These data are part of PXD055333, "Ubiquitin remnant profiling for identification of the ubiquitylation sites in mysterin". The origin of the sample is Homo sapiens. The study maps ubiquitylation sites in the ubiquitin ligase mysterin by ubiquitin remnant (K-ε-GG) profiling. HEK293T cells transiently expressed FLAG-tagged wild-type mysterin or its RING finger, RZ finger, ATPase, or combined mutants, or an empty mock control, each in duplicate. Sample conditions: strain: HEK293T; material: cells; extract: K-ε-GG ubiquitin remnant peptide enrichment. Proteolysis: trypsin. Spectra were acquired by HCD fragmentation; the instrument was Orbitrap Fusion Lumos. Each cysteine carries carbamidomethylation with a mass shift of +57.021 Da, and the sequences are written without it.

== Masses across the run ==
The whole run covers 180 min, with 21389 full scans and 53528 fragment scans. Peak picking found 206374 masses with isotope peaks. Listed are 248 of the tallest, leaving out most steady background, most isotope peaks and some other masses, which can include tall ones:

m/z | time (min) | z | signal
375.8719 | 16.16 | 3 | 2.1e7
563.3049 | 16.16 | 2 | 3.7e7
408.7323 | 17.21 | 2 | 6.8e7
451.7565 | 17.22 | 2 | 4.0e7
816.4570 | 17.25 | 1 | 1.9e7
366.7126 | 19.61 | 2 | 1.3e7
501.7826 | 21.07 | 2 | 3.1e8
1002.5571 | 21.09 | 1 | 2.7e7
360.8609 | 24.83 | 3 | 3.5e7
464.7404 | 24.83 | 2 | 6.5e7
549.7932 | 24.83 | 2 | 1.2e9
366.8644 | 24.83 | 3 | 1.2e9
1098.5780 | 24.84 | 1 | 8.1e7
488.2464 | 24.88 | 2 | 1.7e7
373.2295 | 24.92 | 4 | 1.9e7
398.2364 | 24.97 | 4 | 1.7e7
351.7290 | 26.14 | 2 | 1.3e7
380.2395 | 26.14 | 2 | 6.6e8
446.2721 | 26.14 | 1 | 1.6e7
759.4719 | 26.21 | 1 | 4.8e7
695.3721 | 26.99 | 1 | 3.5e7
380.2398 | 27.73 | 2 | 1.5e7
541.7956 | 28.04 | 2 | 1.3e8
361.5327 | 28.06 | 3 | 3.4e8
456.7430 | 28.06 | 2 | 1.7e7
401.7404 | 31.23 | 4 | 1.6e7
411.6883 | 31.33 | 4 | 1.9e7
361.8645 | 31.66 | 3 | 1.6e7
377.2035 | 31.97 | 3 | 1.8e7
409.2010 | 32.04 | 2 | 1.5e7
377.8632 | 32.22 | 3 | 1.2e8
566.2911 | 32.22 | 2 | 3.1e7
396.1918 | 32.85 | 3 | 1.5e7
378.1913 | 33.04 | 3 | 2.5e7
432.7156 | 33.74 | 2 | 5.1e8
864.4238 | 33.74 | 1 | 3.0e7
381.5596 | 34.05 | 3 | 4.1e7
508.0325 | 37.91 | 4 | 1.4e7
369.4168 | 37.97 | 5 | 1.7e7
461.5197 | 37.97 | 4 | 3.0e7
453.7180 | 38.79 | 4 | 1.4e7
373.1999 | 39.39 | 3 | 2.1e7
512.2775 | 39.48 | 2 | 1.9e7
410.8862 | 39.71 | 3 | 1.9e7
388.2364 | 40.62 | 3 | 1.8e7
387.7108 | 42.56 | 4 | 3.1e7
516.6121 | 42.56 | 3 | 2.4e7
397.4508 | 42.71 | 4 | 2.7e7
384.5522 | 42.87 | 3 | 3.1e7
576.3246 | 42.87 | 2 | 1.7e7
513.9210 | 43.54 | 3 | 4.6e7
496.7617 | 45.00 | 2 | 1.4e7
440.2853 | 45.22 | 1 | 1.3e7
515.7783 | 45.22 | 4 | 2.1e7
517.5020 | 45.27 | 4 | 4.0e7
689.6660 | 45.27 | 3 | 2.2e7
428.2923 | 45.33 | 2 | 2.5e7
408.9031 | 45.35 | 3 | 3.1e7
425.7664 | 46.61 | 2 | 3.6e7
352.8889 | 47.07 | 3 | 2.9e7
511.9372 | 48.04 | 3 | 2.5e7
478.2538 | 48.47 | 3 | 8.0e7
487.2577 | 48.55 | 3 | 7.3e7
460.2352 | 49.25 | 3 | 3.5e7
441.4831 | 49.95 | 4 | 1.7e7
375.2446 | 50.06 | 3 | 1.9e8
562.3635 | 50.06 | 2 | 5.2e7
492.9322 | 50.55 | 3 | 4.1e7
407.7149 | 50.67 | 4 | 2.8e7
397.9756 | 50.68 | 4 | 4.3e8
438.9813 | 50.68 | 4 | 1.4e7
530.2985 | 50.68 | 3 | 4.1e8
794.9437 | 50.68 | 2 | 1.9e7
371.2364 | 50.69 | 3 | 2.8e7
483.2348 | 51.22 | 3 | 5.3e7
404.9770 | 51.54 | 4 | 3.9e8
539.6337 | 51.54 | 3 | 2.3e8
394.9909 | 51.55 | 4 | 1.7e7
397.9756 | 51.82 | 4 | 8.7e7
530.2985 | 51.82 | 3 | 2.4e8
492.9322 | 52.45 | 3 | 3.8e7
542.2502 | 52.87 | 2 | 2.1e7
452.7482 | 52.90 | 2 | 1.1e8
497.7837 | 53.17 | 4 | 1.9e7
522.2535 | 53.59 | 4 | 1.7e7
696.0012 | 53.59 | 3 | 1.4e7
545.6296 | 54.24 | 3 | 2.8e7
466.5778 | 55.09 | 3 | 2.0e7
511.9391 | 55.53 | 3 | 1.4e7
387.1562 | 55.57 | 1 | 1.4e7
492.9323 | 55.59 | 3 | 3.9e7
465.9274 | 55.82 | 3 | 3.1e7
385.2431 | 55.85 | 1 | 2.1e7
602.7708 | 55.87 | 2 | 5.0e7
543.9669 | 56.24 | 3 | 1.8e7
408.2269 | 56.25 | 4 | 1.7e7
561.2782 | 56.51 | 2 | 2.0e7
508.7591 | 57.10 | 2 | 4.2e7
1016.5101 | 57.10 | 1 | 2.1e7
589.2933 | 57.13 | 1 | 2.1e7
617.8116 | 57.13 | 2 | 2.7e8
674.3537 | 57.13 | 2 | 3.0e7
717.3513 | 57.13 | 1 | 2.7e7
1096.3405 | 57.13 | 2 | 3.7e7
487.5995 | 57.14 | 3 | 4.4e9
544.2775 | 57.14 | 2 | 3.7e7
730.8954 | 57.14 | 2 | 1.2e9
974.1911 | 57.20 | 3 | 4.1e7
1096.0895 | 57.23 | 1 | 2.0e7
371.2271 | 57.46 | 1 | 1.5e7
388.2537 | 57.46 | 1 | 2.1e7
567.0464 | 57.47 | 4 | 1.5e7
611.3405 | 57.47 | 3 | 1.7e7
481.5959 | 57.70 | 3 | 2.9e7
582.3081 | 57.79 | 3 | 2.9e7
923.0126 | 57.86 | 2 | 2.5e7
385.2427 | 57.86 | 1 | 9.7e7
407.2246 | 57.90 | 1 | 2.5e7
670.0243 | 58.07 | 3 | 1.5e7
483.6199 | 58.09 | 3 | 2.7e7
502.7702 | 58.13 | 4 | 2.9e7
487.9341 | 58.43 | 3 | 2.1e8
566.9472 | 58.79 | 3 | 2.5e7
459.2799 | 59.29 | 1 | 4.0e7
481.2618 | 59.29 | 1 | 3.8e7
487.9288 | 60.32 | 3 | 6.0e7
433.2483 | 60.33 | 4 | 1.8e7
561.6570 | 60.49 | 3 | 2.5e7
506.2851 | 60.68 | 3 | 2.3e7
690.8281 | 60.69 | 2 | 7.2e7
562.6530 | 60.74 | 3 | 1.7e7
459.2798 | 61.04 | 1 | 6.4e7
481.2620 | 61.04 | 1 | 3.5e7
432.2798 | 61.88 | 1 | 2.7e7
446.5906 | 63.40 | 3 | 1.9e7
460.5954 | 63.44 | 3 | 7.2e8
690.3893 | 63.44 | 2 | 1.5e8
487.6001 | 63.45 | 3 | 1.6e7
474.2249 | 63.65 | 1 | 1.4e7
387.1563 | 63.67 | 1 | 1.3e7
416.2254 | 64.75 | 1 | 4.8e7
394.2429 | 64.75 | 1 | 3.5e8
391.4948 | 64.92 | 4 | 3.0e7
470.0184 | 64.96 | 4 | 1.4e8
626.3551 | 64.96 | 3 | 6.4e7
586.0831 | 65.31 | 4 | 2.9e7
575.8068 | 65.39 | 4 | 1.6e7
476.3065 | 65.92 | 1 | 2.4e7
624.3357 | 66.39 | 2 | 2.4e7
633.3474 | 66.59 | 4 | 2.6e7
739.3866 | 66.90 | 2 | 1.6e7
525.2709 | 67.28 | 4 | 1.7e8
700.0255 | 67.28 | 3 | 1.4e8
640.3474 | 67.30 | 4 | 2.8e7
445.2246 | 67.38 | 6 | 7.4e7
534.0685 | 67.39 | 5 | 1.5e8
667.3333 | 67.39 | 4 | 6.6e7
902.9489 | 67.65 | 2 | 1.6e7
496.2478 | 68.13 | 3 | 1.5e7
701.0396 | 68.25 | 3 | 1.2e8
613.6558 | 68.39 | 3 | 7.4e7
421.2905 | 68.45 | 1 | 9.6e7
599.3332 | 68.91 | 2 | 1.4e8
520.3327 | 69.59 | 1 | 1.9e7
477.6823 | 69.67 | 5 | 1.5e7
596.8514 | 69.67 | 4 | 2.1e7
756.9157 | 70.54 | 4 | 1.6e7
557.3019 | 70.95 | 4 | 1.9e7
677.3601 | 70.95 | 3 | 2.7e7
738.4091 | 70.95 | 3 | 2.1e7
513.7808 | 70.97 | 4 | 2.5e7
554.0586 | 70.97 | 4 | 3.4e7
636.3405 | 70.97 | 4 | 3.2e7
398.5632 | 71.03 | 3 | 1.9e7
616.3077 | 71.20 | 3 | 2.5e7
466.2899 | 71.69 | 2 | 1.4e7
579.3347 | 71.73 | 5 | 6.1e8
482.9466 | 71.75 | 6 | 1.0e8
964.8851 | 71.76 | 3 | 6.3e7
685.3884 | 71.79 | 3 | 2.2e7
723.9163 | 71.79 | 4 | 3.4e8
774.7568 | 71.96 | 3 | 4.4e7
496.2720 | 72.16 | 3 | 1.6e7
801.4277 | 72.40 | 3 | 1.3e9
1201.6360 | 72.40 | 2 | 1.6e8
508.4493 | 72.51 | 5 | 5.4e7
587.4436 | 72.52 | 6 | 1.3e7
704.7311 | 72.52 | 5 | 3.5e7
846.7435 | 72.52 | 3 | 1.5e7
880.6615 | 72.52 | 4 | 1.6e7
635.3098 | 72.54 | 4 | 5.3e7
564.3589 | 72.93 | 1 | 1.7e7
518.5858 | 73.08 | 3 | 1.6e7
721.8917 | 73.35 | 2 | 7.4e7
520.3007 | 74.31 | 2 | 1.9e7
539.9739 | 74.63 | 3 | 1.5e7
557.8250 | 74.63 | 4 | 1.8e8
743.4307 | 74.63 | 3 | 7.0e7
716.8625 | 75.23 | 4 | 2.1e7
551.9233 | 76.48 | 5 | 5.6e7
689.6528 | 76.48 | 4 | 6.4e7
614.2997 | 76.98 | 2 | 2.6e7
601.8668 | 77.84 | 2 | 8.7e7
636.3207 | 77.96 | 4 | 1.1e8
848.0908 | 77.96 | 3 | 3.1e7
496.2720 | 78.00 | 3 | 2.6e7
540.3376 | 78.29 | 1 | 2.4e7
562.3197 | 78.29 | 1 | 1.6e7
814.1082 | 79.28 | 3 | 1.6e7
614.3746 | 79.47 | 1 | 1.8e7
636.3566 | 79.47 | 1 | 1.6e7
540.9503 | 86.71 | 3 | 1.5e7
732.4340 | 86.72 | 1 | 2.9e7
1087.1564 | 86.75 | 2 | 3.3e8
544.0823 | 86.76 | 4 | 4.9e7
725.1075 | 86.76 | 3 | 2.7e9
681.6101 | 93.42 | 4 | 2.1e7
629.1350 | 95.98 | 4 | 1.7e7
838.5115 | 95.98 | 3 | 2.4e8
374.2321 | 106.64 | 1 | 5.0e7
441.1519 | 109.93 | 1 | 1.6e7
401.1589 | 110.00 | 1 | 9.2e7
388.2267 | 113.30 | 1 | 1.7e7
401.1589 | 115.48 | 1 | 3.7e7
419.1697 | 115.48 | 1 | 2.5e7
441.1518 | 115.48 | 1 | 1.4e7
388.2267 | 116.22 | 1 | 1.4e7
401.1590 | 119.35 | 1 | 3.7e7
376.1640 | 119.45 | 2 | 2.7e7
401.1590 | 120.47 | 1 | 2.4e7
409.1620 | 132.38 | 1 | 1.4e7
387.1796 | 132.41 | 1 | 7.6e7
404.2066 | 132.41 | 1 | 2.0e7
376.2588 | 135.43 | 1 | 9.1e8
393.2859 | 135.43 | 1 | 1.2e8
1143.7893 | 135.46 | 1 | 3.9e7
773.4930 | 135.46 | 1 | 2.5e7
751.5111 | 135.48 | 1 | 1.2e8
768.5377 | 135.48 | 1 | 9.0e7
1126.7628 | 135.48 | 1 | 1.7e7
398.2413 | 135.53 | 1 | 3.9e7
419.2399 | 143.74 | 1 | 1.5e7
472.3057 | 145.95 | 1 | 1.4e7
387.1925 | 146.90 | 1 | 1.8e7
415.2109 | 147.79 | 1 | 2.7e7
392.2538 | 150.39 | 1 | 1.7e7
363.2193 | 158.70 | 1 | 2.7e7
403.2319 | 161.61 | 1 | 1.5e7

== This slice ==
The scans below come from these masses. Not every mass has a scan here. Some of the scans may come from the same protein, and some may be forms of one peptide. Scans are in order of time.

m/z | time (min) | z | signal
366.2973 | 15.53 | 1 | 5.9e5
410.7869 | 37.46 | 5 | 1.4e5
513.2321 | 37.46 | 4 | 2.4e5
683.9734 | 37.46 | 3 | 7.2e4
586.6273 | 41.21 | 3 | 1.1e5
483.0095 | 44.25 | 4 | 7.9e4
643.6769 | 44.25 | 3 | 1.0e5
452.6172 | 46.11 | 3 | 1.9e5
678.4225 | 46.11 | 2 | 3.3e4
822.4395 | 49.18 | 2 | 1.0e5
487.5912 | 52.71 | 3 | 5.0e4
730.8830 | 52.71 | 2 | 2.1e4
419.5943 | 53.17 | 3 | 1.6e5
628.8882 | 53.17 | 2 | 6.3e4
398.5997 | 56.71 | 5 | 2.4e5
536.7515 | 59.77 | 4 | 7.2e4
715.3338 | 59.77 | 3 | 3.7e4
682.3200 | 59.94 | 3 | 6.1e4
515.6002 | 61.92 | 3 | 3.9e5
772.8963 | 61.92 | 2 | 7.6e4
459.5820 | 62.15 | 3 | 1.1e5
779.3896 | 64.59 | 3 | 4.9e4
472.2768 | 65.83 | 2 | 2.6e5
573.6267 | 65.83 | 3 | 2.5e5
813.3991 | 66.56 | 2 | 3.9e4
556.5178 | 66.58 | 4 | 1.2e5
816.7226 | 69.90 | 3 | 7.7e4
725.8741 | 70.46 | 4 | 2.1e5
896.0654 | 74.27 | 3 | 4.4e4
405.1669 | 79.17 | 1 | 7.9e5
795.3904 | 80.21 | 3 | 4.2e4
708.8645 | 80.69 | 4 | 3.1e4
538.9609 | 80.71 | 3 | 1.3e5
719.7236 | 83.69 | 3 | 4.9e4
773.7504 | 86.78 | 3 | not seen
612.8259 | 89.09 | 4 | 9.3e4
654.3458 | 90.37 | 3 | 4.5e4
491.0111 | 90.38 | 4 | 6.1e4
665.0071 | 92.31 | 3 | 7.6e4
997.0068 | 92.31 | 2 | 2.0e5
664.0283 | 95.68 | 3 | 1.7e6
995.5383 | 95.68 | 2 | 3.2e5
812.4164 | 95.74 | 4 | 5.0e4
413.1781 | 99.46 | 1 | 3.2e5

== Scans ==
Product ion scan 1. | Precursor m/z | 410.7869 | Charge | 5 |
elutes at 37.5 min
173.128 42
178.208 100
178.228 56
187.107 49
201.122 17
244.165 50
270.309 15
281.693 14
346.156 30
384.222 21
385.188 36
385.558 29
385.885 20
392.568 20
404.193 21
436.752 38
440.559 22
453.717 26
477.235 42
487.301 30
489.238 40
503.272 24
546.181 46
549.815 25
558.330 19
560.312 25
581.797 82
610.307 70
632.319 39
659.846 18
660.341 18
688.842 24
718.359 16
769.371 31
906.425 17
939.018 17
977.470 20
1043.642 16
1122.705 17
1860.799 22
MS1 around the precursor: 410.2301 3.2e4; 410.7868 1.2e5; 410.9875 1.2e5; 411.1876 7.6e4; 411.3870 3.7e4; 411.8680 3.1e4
Assignments: 244.165 y2+; 404.193 y3+; 503.272 y4+; 632.319 y5+; 769.371 y6+; 385.188 y6++; 906.425 y7+; 453.717 y7++; 977.470 y8+; 489.238 y8++; 610.307 y9++; 659.846 y10++; 546.181 b5+; 660.341 y10++ isotope
Candidate sequences:
1. APCCGADVK(gg)AHHEVCPK | 99%

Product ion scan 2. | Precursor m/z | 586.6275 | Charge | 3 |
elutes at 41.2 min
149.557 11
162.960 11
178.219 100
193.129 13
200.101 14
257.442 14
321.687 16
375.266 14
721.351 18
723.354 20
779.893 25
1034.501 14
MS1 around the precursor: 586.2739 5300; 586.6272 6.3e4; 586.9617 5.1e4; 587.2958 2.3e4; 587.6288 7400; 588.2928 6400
Assignments: 1034.501 y9+; 723.354 y14++; 779.893 y15++; 200.101 b2+
Candidate sequences:
1. AQLGGPEAAK(gg)SDETAAK | 50%
2. AQLGGPEAAKSDETAAK(gg) | 10%
Localization is not certain.

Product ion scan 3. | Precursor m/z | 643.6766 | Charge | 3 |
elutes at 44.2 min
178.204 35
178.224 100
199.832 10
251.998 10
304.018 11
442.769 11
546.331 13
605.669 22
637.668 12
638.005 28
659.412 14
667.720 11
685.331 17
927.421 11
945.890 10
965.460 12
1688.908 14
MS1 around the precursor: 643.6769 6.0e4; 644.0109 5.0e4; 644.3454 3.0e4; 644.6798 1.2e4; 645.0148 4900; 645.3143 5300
Assignments: 546.331 y5+; 659.412 y6+; 685.331 b6+; 927.421 b8+; 442.769 y7-NH3++; 637.668 p-H2O+++; 638.005 p-NH3+++
Candidate sequences:
1. ERDAVNQNTK(gg)LLQSAK | 90%

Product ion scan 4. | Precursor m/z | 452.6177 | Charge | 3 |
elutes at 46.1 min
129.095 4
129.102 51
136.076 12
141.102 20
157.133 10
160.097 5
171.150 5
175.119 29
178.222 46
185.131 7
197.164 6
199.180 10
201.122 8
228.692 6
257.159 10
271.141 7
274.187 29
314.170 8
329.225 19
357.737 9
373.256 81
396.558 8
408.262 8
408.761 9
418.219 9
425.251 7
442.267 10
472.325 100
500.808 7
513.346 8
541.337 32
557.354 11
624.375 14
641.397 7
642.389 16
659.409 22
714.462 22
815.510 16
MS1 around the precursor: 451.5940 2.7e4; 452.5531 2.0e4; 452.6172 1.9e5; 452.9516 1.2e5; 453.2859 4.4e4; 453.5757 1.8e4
Assignments: 175.119 y1+; 274.187 y2+; 373.256 y3+; 472.325 y4+; 714.462 y5+; 357.737 y5++; 815.510 y6+; 408.262 y6++; 442.267 b4+; 541.337 b5+; 642.389 b6+; 257.159 y2-NH3+; 624.375 b6-H2O+; 157.133 int LA-CO; 185.131 int LA; 201.122 int VT; 314.170 int LAE
Candidate sequences:
1. KLAEVTK(gg)VVVR | 99%

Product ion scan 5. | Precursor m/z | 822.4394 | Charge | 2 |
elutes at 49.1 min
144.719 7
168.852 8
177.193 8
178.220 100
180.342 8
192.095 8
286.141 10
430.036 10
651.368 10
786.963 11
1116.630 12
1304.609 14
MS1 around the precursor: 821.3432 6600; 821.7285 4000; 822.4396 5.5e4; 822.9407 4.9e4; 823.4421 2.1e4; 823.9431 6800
Assignments: 1116.630 y9+; 286.141 b3+
Candidate sequences:
1. DAVNQNTK(gg)LLQSAK | 50%
2. DAVNQNTKLLQSAK(gg) | 5%
Localization is not certain.

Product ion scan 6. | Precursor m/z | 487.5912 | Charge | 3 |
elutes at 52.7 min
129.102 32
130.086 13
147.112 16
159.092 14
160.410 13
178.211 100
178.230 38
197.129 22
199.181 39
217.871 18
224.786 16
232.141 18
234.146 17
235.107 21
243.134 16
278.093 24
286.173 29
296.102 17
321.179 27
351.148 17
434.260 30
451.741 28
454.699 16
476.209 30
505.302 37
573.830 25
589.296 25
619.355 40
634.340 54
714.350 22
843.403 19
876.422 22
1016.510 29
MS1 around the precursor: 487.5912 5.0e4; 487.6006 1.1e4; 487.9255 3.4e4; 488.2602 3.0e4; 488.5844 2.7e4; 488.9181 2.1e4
Assignments: 147.112 y1+; 234.146 y2+; 321.179 y3+; 434.260 y4+; 505.302 y5+; 634.340 y6+; 714.350 b5+; 129.102 y1-H2O+; 130.086 y1-NH3+
Candidate sequences:
1. LDQDK(gg)IEALSSK | 99%

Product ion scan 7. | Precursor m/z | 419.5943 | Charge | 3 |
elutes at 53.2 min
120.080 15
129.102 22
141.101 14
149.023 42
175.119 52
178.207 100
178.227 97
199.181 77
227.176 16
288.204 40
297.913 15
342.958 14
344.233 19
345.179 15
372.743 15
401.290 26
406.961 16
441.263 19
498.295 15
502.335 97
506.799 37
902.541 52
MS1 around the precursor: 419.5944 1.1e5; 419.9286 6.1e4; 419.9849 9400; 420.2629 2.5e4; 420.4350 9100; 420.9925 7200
Assignments: 175.119 y1+; 288.204 y2+; 401.290 y3+; 502.335 y4+; 372.743 y5++; 902.541 y7+; 227.176 b2+; 506.799 y8-H2O++; 199.181 a2+
Candidate sequences:
1. LLQSAK(gg)TILR | 99%

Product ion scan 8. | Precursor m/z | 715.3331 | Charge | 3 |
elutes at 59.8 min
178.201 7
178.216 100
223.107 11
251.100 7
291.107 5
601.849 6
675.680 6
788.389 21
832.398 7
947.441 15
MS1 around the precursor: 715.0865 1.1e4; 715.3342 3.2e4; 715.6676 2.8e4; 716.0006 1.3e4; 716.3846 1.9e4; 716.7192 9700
Assignments: 788.389 y12++; 947.441 y16++; 251.100 b2+; 223.107 a2+
Candidate sequences:
1. YSSSGSPANSFHFK(gg)EAWK | 55%

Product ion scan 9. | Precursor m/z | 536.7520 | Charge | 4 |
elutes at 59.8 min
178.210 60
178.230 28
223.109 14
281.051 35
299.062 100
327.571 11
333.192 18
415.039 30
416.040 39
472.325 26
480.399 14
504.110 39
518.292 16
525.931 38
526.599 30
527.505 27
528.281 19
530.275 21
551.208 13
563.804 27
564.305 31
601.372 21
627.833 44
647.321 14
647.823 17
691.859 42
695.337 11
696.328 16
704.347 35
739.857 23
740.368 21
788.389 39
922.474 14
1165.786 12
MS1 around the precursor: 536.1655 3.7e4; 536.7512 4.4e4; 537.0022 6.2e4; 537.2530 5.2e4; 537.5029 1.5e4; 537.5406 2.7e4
Assignments: 333.192 y2+; 922.474 y6+; 530.275 y7++; 647.321 y9++; 704.347 y10++; 739.857 y11++; 788.389 y12++; 525.931 y12+++; 695.337 y10-H2O++; 551.208 b6-H2O+; 223.109 a2+; 647.823 y9++ isotope
Candidate sequences:
1. YSSSGSPANSFHFK(gg)EAWK | 90%

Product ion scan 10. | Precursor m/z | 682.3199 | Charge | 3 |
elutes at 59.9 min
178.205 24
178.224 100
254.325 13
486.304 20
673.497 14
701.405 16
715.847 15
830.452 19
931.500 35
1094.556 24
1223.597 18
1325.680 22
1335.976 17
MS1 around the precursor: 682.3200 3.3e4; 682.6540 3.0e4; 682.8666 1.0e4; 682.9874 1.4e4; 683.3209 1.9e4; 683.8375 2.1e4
Assignments: 701.405 y5+; 830.452 y6+; 931.500 y7+; 1094.556 y8+; 1223.597 y9+
Candidate sequences:
1. TCSVCITEYTEGNK(gg)LR | 90%

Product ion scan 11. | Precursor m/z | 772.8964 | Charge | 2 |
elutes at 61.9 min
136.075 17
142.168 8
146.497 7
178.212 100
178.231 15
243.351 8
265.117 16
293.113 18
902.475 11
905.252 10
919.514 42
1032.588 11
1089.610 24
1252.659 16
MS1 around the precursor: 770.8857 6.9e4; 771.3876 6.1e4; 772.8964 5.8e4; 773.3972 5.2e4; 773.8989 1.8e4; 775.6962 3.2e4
Assignments: 919.514 y6+; 1032.588 y7+; 1089.610 y8+; 1252.659 y9+; 293.113 b2+; 902.475 y6-NH3+; 265.117 a2+; 136.075 immonium Y
Candidate sequences:
1. YEYGIFNQK(gg)IR | 90%

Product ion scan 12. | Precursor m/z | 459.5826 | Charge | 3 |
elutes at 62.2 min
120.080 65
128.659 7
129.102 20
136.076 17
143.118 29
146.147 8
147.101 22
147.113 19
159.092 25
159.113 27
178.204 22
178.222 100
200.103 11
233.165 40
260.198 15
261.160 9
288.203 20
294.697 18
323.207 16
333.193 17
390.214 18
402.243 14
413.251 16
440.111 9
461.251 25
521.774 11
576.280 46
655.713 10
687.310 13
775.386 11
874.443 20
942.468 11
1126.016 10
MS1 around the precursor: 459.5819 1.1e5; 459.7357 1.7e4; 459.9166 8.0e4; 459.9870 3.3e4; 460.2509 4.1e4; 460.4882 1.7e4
Assignments: 147.113 y1+; 333.193 y2+; 390.214 y3+; 461.251 y4+; 576.280 y5+; 874.443 y8+; 261.160 b2+; 129.102 y1-H2O+; 687.310 y6-NH3+; 233.165 a2+; 413.251 int LK(gg)G; 120.080 immonium F; 159.092 immonium W
Candidate sequences:
1. FLK(gg)GLQDAGWK | 99%

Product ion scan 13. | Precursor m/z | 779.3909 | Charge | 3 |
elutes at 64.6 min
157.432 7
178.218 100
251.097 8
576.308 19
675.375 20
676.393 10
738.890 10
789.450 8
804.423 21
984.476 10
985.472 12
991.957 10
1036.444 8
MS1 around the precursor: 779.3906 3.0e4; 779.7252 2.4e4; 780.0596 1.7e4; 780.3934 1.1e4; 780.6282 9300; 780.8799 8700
Assignments: 576.308 y6+; 675.375 y7+; 804.423 y8+; 984.476 y17++
Candidate sequences:
1. LSPAPSK(gg)TLMDNYEVSGGTVR | 60%

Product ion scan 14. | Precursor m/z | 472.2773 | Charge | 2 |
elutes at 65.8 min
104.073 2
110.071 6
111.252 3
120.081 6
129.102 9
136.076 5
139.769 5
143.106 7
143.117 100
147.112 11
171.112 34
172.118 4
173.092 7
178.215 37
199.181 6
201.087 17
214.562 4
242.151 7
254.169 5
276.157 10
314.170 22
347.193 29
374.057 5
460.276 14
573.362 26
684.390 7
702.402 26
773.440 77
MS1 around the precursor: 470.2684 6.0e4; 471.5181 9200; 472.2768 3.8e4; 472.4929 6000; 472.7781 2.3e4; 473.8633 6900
Assignments: 147.112 y1+; 276.157 y2+; 347.193 y3+; 460.276 y4+; 573.362 y5+; 702.402 y6+; 773.440 y7+; 171.112 b2+; 242.151 b3+; 129.102 y1-H2O+; 684.390 y6-H2O+; 143.117 a2+; 173.092 int AE-CO; 201.087 int AE; 314.170 int LAE
Candidate sequences:
1. GLAELIAEK | 99%

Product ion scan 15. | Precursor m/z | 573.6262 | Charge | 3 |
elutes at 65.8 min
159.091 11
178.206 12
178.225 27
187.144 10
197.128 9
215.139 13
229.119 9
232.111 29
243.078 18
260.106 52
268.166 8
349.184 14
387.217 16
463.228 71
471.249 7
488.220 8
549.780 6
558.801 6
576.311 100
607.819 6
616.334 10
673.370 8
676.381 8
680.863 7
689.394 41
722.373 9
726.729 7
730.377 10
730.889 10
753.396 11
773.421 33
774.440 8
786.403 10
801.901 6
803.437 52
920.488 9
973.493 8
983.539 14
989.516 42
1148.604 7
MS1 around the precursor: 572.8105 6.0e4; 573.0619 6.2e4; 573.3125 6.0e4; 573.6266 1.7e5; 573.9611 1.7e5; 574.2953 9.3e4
Assignments: 349.184 y3+; 463.228 y4+; 576.311 y5+; 689.394 y6+; 803.437 y7+; 989.516 y8+; 616.334 y9++; 260.106 b2+; 488.220 b4+; 786.403 y7-NH3+; 607.819 y9-NH3++; 801.901 y12-NH3++; 232.111 a2+; 229.119 int VE; 159.091 immonium W
Candidate sequences:
1. VCVEK(gg)WNLLNSSR | 99%

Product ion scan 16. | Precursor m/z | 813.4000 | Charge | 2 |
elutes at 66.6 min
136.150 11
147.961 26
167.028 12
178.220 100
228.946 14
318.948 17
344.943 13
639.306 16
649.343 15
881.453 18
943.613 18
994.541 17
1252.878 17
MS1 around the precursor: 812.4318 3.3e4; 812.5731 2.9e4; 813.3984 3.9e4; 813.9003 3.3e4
Assignments: 639.306 y5+; 881.453 y6+; 994.541 y7+
Candidate sequences:
1. (pyro)-QYAGTGALK(gg)TDFTR | 60%

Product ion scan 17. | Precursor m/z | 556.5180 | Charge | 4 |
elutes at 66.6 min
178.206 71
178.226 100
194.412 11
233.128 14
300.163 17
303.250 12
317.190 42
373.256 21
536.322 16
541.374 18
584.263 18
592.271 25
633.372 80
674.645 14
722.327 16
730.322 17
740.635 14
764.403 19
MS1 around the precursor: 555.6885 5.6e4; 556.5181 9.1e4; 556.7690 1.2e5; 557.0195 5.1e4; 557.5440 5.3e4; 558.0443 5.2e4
Assignments: 373.256 y3+; 536.322 y4+; 633.372 y5+; 317.190 y5++; 592.271 b9++; 730.322 b11++
Candidate sequences:
1. EK(gg)DRDPEAQFEMPYVVR | 90%

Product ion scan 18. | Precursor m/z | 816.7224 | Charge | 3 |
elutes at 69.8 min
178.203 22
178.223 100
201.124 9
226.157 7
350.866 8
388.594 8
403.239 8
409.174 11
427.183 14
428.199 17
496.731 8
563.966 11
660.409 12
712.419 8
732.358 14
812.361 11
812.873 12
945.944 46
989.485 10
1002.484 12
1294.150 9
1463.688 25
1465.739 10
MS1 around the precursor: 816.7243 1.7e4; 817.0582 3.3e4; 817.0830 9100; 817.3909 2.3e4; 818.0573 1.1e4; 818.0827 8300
Assignments: 660.409 y5+; 1463.688 y12+; 732.358 y12++; 812.361 y13++; 945.944 y16++; 1002.484 y17++; 427.183 b4-H2O+; 201.124 a2+
Candidate sequences:
1. EVESLPAVCPSDGCTWK(gg)GTLK | 75%
2. EVESLPAVCPSDGCTWKGTLK(gg) | 15%
Localization is not certain.

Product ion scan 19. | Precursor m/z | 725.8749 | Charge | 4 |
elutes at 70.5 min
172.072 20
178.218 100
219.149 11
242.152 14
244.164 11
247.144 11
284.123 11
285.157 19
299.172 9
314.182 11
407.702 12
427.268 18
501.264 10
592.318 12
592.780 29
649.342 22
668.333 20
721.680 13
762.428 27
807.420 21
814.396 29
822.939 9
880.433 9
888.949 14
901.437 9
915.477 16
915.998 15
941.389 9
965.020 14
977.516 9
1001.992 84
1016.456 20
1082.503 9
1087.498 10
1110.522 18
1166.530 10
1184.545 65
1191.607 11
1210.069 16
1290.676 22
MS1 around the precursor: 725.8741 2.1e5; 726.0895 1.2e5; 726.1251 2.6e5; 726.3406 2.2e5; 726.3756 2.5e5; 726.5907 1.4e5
Assignments: 244.164 y2+; 501.264 y4+; 814.396 y7+; 407.702 y7++; 901.437 y8+; 1016.456 y9+; 1087.498 y10+; 1184.545 y11+; 592.780 y11++; 592.318 b5+; 649.342 b6+; 762.428 b7+; 977.516 b9+; 1191.607 b11+; 1290.676 b12+; 1166.530 y11-H2O+; 284.123 int PAD; 285.157 int NIG; 427.268 int K(gg)AI
Candidate sequences:
1. HNINIGITNVDVK(gg)AIPADSPTDQEPK | 99%

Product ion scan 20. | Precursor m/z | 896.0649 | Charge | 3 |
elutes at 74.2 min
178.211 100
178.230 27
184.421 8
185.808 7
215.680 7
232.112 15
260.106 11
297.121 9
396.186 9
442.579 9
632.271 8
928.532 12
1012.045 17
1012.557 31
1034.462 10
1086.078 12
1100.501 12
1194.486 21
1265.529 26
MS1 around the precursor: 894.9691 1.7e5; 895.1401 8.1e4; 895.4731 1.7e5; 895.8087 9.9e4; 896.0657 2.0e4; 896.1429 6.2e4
Assignments: 1034.462 y8+; 1194.486 y9+; 1265.529 y10+; 260.106 b2+; 232.112 a2+
Candidate sequences:
1. CVNNYQGMLK(gg)VACAEEWQESR | 60%

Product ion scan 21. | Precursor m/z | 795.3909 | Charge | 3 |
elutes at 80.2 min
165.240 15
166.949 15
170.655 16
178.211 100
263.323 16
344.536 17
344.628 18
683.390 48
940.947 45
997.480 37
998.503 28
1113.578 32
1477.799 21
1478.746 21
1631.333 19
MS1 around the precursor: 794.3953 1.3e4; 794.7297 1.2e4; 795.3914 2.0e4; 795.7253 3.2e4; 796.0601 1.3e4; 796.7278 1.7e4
Assignments: 683.390 y6+; 1113.578 y10+; 940.947 y16++; 997.480 y17++; 998.503 y9-H2O+
Candidate sequences:
1. GFSVIGWYHSHPAFDPNPSLR | 60%

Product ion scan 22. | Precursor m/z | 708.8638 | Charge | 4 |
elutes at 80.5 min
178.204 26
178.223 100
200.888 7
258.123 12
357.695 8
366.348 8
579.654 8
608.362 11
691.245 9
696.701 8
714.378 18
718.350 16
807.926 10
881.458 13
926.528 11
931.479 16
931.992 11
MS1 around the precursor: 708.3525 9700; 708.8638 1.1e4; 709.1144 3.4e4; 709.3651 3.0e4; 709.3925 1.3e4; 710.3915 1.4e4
Assignments: 714.378 y6+; 357.695 y6++; 926.528 y8+; 931.479 y16++; 258.123 b2+; 718.350 b11-H2O++
Candidate sequences:
1. AWELTQK(gg)TFAYTNHTVLPEALER | 60%

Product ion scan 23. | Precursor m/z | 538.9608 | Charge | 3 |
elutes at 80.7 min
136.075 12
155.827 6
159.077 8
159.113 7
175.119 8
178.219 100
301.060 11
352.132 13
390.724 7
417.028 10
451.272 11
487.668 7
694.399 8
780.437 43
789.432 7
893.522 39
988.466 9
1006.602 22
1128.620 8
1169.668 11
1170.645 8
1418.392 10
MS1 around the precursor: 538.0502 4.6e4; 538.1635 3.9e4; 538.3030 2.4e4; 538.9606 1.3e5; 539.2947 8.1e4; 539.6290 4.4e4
Assignments: 175.119 y1+; 451.272 y3+; 780.437 y5+; 390.724 y5++; 893.522 y6+; 1006.602 y7+; 1169.668 y8+; 159.077 b2+; 352.132 int GMY; 136.075 immonium Y
Candidate sequences:
1. ASVGMYLISK(gg)YIR | 99%

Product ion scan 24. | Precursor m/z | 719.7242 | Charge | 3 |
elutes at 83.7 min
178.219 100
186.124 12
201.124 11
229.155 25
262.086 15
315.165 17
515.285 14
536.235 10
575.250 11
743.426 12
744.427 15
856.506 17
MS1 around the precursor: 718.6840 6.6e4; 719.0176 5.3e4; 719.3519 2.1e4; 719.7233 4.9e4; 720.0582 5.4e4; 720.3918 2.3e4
Assignments: 229.155 y2+; 743.426 y7+; 856.506 y8+; 262.086 b2+; 575.250 b5+; 315.165 int EGK
Candidate sequences:
1. CTLAEK(gg)LGGSAVISLEGKPL | 90%

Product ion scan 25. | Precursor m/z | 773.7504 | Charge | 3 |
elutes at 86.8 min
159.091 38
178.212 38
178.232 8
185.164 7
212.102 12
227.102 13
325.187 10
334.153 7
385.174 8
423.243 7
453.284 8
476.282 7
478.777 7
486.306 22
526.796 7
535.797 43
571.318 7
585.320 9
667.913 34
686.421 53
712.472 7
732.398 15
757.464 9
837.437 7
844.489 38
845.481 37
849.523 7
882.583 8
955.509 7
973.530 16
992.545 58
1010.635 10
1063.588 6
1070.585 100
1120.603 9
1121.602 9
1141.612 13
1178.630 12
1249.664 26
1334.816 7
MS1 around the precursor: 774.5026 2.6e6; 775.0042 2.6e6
Assignments: 476.282 y3+; 686.421 y5+; 757.464 y6+; 844.489 y7+; 973.530 y8+; 1070.585 y9+; 535.797 y9++; 1141.612 y10+; 571.318 y10++; 585.320 b5+; 732.398 b6+; 845.481 b7+; 423.243 b7++; 992.545 b8+; 1178.630 b9+; 1249.664 b10+; 955.509 y8-H2O+; 526.796 y9-H2O++; 227.102 int PE; 385.174 int APES; 453.284 int PLK(gg); 159.091 immonium W
Candidate sequences:
1. KEDLVFIFWAPESAPLK(gg)SK | 95%
2. KEDLVFIFWAPESAPLKSK(gg) | 5%
Localization is not certain.

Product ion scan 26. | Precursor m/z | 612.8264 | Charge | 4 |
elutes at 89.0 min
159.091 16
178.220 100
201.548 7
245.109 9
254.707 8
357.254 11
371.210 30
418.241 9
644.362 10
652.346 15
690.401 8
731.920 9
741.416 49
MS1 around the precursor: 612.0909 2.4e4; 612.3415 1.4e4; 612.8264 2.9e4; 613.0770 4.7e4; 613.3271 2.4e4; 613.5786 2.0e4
Assignments: 357.254 y3+; 644.362 y6+; 741.416 y7+; 371.210 y7++; 652.346 b10++; 159.091 immonium W
Candidate sequences:
1. ESK(gg)KEDLVFIFWAPESAPLK | 30%
2. ESKK(gg)EDLVFIFWAPESAPLK | 30%
Localization is not certain.

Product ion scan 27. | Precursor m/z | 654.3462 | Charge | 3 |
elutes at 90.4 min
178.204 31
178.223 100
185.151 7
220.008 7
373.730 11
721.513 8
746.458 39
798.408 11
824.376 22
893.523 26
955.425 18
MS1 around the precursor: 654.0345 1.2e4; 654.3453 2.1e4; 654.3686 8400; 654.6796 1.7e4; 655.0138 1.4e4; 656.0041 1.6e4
Assignments: 746.458 y5+; 373.730 y5++; 893.523 y6+; 824.376 b7+; 955.425 b8+
Candidate sequences:
1. ETHEVLDMLFPK(gg)FLK | 85%

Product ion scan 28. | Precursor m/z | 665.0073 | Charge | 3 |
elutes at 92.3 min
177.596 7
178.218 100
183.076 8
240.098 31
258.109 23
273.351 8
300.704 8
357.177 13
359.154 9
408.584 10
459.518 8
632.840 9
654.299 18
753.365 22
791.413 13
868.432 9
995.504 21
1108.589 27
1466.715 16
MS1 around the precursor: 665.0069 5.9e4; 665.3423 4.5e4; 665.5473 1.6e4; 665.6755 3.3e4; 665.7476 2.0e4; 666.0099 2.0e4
Assignments: 654.299 y5+; 753.365 y6+; 995.504 y7+; 1108.589 y8+; 632.840 y10++; 1466.715 y12+; 258.109 b3+; 357.177 b4+; 183.076 b2-H2O+; 240.098 b3-H2O+; 359.154 int VSDG
Candidate sequences:
1. (ac)-ASGVAVSDGVIK(gg)VFNDMK | 90%

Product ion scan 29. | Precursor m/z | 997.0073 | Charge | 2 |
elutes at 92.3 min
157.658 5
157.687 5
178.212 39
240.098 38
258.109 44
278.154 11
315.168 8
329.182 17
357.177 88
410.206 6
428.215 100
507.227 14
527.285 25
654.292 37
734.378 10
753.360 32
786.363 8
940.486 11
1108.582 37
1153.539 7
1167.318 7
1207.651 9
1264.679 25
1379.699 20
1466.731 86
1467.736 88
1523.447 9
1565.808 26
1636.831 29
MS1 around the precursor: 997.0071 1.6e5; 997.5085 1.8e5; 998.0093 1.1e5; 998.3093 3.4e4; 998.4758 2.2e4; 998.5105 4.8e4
The same neutral mass as scan 28, in a different charge state and at about the same time. The peaks in common include scan 28's b3+, b4+, y5+, y6+, y8+ and y12+.
Assignments: 278.154 y2+; 507.227 y4+; 654.292 y5+; 753.360 y6+; 1108.582 y8+; 1207.651 y9+; 1264.679 y10+; 1379.699 y11+; 1466.731 y12+; 1565.808 y13+; 1636.831 y14+; 940.486 y17++; 258.109 b3+; 357.177 b4+; 428.215 b5+; 527.285 b6+; 786.363 b9+; 240.098 b3-H2O+; 410.206 b5-H2O+; 329.182 a4+; 315.168 int SGVA; 1467.736 y12+ isotope
Candidate sequences:
1. (ac)-ASGVAVSDGVIK(gg)VFNDMK | 99%

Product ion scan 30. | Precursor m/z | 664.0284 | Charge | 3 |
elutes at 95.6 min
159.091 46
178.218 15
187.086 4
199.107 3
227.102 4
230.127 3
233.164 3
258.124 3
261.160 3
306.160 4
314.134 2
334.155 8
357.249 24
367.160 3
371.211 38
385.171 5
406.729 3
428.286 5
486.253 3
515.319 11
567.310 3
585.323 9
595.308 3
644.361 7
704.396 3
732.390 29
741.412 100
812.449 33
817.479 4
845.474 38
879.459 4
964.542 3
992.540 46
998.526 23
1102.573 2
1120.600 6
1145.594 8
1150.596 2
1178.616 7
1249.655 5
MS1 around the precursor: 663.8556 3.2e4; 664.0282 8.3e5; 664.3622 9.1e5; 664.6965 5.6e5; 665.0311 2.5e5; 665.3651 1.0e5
Relative to scan 25, this peptide measures about 329.17 Da lighter. The peaks in common include that scan's b5+, b6+, b7+, b8+, b9+ and b10+. Shifted by that mass, divided by the ion's charge: that scan's y5+ to 357.249 (y3+ here), y7+ to 515.319 (y5+ here), y8+ to 644.361 (y6+ here), y9+ to 741.412 (y7+ here), y9++ to 371.211 (y7++ here).
Assignments: 357.249 y3+; 428.286 y4+; 515.319 y5+; 644.361 y6+; 741.412 y7+; 371.211 y7++; 812.449 y8+; 406.729 y8++; 998.526 y9+; 1145.594 y10+; 187.086 b3++; 486.253 b4+; 585.323 b5+; 732.390 b6+; 845.474 b7+; 992.540 b8+; 1178.616 b9+; 1249.655 b10+; 567.310 b5-H2O+; 704.396 a6+; 817.479 a7+; 964.542 a8+; 199.107 int PE-CO; 227.102 int PE; 230.127 int WA-CO; 233.164 int FI-CO; 258.124 int WA; 261.160 int FI; 306.160 int FW-CO; 314.134 int PES; 334.155 int FW; 385.171 int APES; 595.308 int PESAPL; 159.091 immonium W
Candidate sequences:
1. KEDLVFIFWAPESAPLK | 99%

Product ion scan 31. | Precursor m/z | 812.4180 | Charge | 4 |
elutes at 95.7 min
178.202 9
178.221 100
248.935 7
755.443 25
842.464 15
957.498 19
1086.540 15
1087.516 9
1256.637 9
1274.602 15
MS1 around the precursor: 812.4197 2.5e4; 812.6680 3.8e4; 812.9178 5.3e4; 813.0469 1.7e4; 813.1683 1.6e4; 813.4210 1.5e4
Assignments: 755.443 y7+; 842.464 y8+; 957.498 y9+; 1086.540 y10+; 1274.602 y12+
Candidate sequences:
1. QLK(gg)EAQVQYPLQTFAIGMEDSPDLLAAR | 60%

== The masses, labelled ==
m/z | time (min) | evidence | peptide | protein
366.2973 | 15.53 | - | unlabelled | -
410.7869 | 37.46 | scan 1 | APCCGADVK(gg)AHHEVCPK | TRAF2
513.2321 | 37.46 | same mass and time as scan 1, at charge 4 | APCCGADVK(gg)AHHEVCPK | TRAF2
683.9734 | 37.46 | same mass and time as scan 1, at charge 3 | APCCGADVK(gg)AHHEVCPK | TRAF2
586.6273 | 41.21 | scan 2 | AQLGGPEAAK(gg)SDETAAK (only a guess) | HSPB1, if the peptide is right
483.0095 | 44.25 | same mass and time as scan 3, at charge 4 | ERDAVNQNTK(gg)LLQSAK | EEF2K
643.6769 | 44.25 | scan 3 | ERDAVNQNTK(gg)LLQSAK | EEF2K
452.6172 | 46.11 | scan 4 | KLAEVTK(gg)VVVR | RRM1
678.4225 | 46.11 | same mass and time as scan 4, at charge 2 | KLAEVTK(gg)VVVR | RRM1
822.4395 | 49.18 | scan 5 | DAVNQNTK(gg)LLQSAK (uncertain) | EEF2K, if the peptide is right
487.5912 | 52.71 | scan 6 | LDQDK(gg)IEALSSK | TRAF2
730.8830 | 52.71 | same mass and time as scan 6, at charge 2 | LDQDK(gg)IEALSSK | TRAF2
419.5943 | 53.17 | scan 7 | LLQSAK(gg)TILR | EEF2K
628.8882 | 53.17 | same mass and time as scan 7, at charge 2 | LLQSAK(gg)TILR | EEF2K
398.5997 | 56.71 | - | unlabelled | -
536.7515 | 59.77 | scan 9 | YSSSGSPANSFHFK(gg)EAWK | EEF2K
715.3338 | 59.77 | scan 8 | YSSSGSPANSFHFK(gg)EAWK (uncertain) | EEF2K, if the peptide is right
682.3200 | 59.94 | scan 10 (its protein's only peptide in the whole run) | TCSVCITEYTEGNK(gg)LR | RLIM (rests on one peptide)
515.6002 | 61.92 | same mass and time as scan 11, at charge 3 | YEYGIFNQK(gg)IR | PYGL
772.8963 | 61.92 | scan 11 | YEYGIFNQK(gg)IR | PYGL
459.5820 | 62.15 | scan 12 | FLK(gg)GLQDAGWK | RUSF1
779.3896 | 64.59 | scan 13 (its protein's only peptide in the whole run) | LSPAPSK(gg)TLMDNYEVSGGTVR (uncertain) | NFKB1, if the peptide is right (rests on one peptide)
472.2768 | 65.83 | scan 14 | GLAELIAEK | PYGL
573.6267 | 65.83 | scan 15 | VCVEK(gg)WNLLNSSR | EEF2K
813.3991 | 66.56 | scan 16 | (pyro)-QYAGTGALK(gg)TDFTR (uncertain) | SACM1L, if the peptide is right
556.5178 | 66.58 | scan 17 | EK(gg)DRDPEAQFEMPYVVR | PRMT5
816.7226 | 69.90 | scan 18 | EVESLPAVCPSDGCTWK(gg)GTLK (site uncertain) | TRAF2
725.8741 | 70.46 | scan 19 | HNINIGITNVDVK(gg)AIPADSPTDQEPK | FLVCR1
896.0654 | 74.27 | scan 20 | CVNNYQGMLK(gg)VACAEEWQESR (uncertain) | TIPRL, if the peptide is right
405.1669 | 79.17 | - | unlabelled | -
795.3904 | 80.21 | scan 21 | GFSVIGWYHSHPAFDPNPSLR (uncertain) | MYSM1, if the peptide is right
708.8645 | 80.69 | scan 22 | AWELTQK(gg)TFAYTNHTVLPEALER (uncertain) | PYGL, if the peptide is right
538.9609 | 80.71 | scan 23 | ASVGMYLISK(gg)YIR | ASNS
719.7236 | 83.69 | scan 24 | CTLAEK(gg)LGGSAVISLEGKPL | CFL1
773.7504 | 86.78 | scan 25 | KEDLVFIFWAPESAPLK(gg)SK (site uncertain) | CFL1 (or a close relative)
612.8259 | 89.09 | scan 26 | ESK(gg)KEDLVFIFWAPESAPLK (only a guess) | CFL1 (or a close relative), if the peptide is right
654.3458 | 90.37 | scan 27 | ETHEVLDMLFPK(gg)FLK | RUSF1
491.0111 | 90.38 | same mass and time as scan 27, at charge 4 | ETHEVLDMLFPK(gg)FLK | RUSF1
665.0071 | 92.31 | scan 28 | (ac)-ASGVAVSDGVIK(gg)VFNDMK | CFL1
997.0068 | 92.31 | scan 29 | (ac)-ASGVAVSDGVIK(gg)VFNDMK | CFL1
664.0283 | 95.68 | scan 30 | KEDLVFIFWAPESAPLK | CFL1 (or a close relative)
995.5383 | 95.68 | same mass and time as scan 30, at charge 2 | KEDLVFIFWAPESAPLK | CFL1 (or a close relative)
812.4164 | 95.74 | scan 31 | QLK(gg)EAQVQYPLQTFAIGMEDSPDLLAAR (uncertain) | ASNS, if the peptide is right
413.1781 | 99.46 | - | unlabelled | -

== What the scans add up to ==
- Scans 1, 6 and 18: 3 peptides of TNF receptor-associated factor 2 (TRAF2, Q12933). These scans cover residues 99-119, 168-184 and 309-320 of its 501 residues.
- Scans 3, 7, 9 and 15: 4 peptides of Eukaryotic elongation factor 2 kinase (EEF2K, O00418). These scans cover residues 69-86, 332-351 and 481-493 of its 725 residues. Scans 5 and 8 may belong here too.
- Scans 11 and 14: 2 peptides of Glycogen phosphorylase, liver form (PYGL, P06737). These scans cover residues 162-172 and 499-507 of its 847 residues. Scan 22 may belong here too.
- Scans 12 and 27: 2 peptides of RUS family member 1 (RUSF1, Q96GQ5). These scans cover residues 422-444 of its 468 residues.
- Scans 24, 25, 28, 29 and 30: 4 peptides of Cofilin-1 (CFL1, P23528). These scans cover residues 2-19, 96-114 and 147-166 of its 166 residues. 2 of the peptides could also come from a close relative. Scan 26 may belong here too.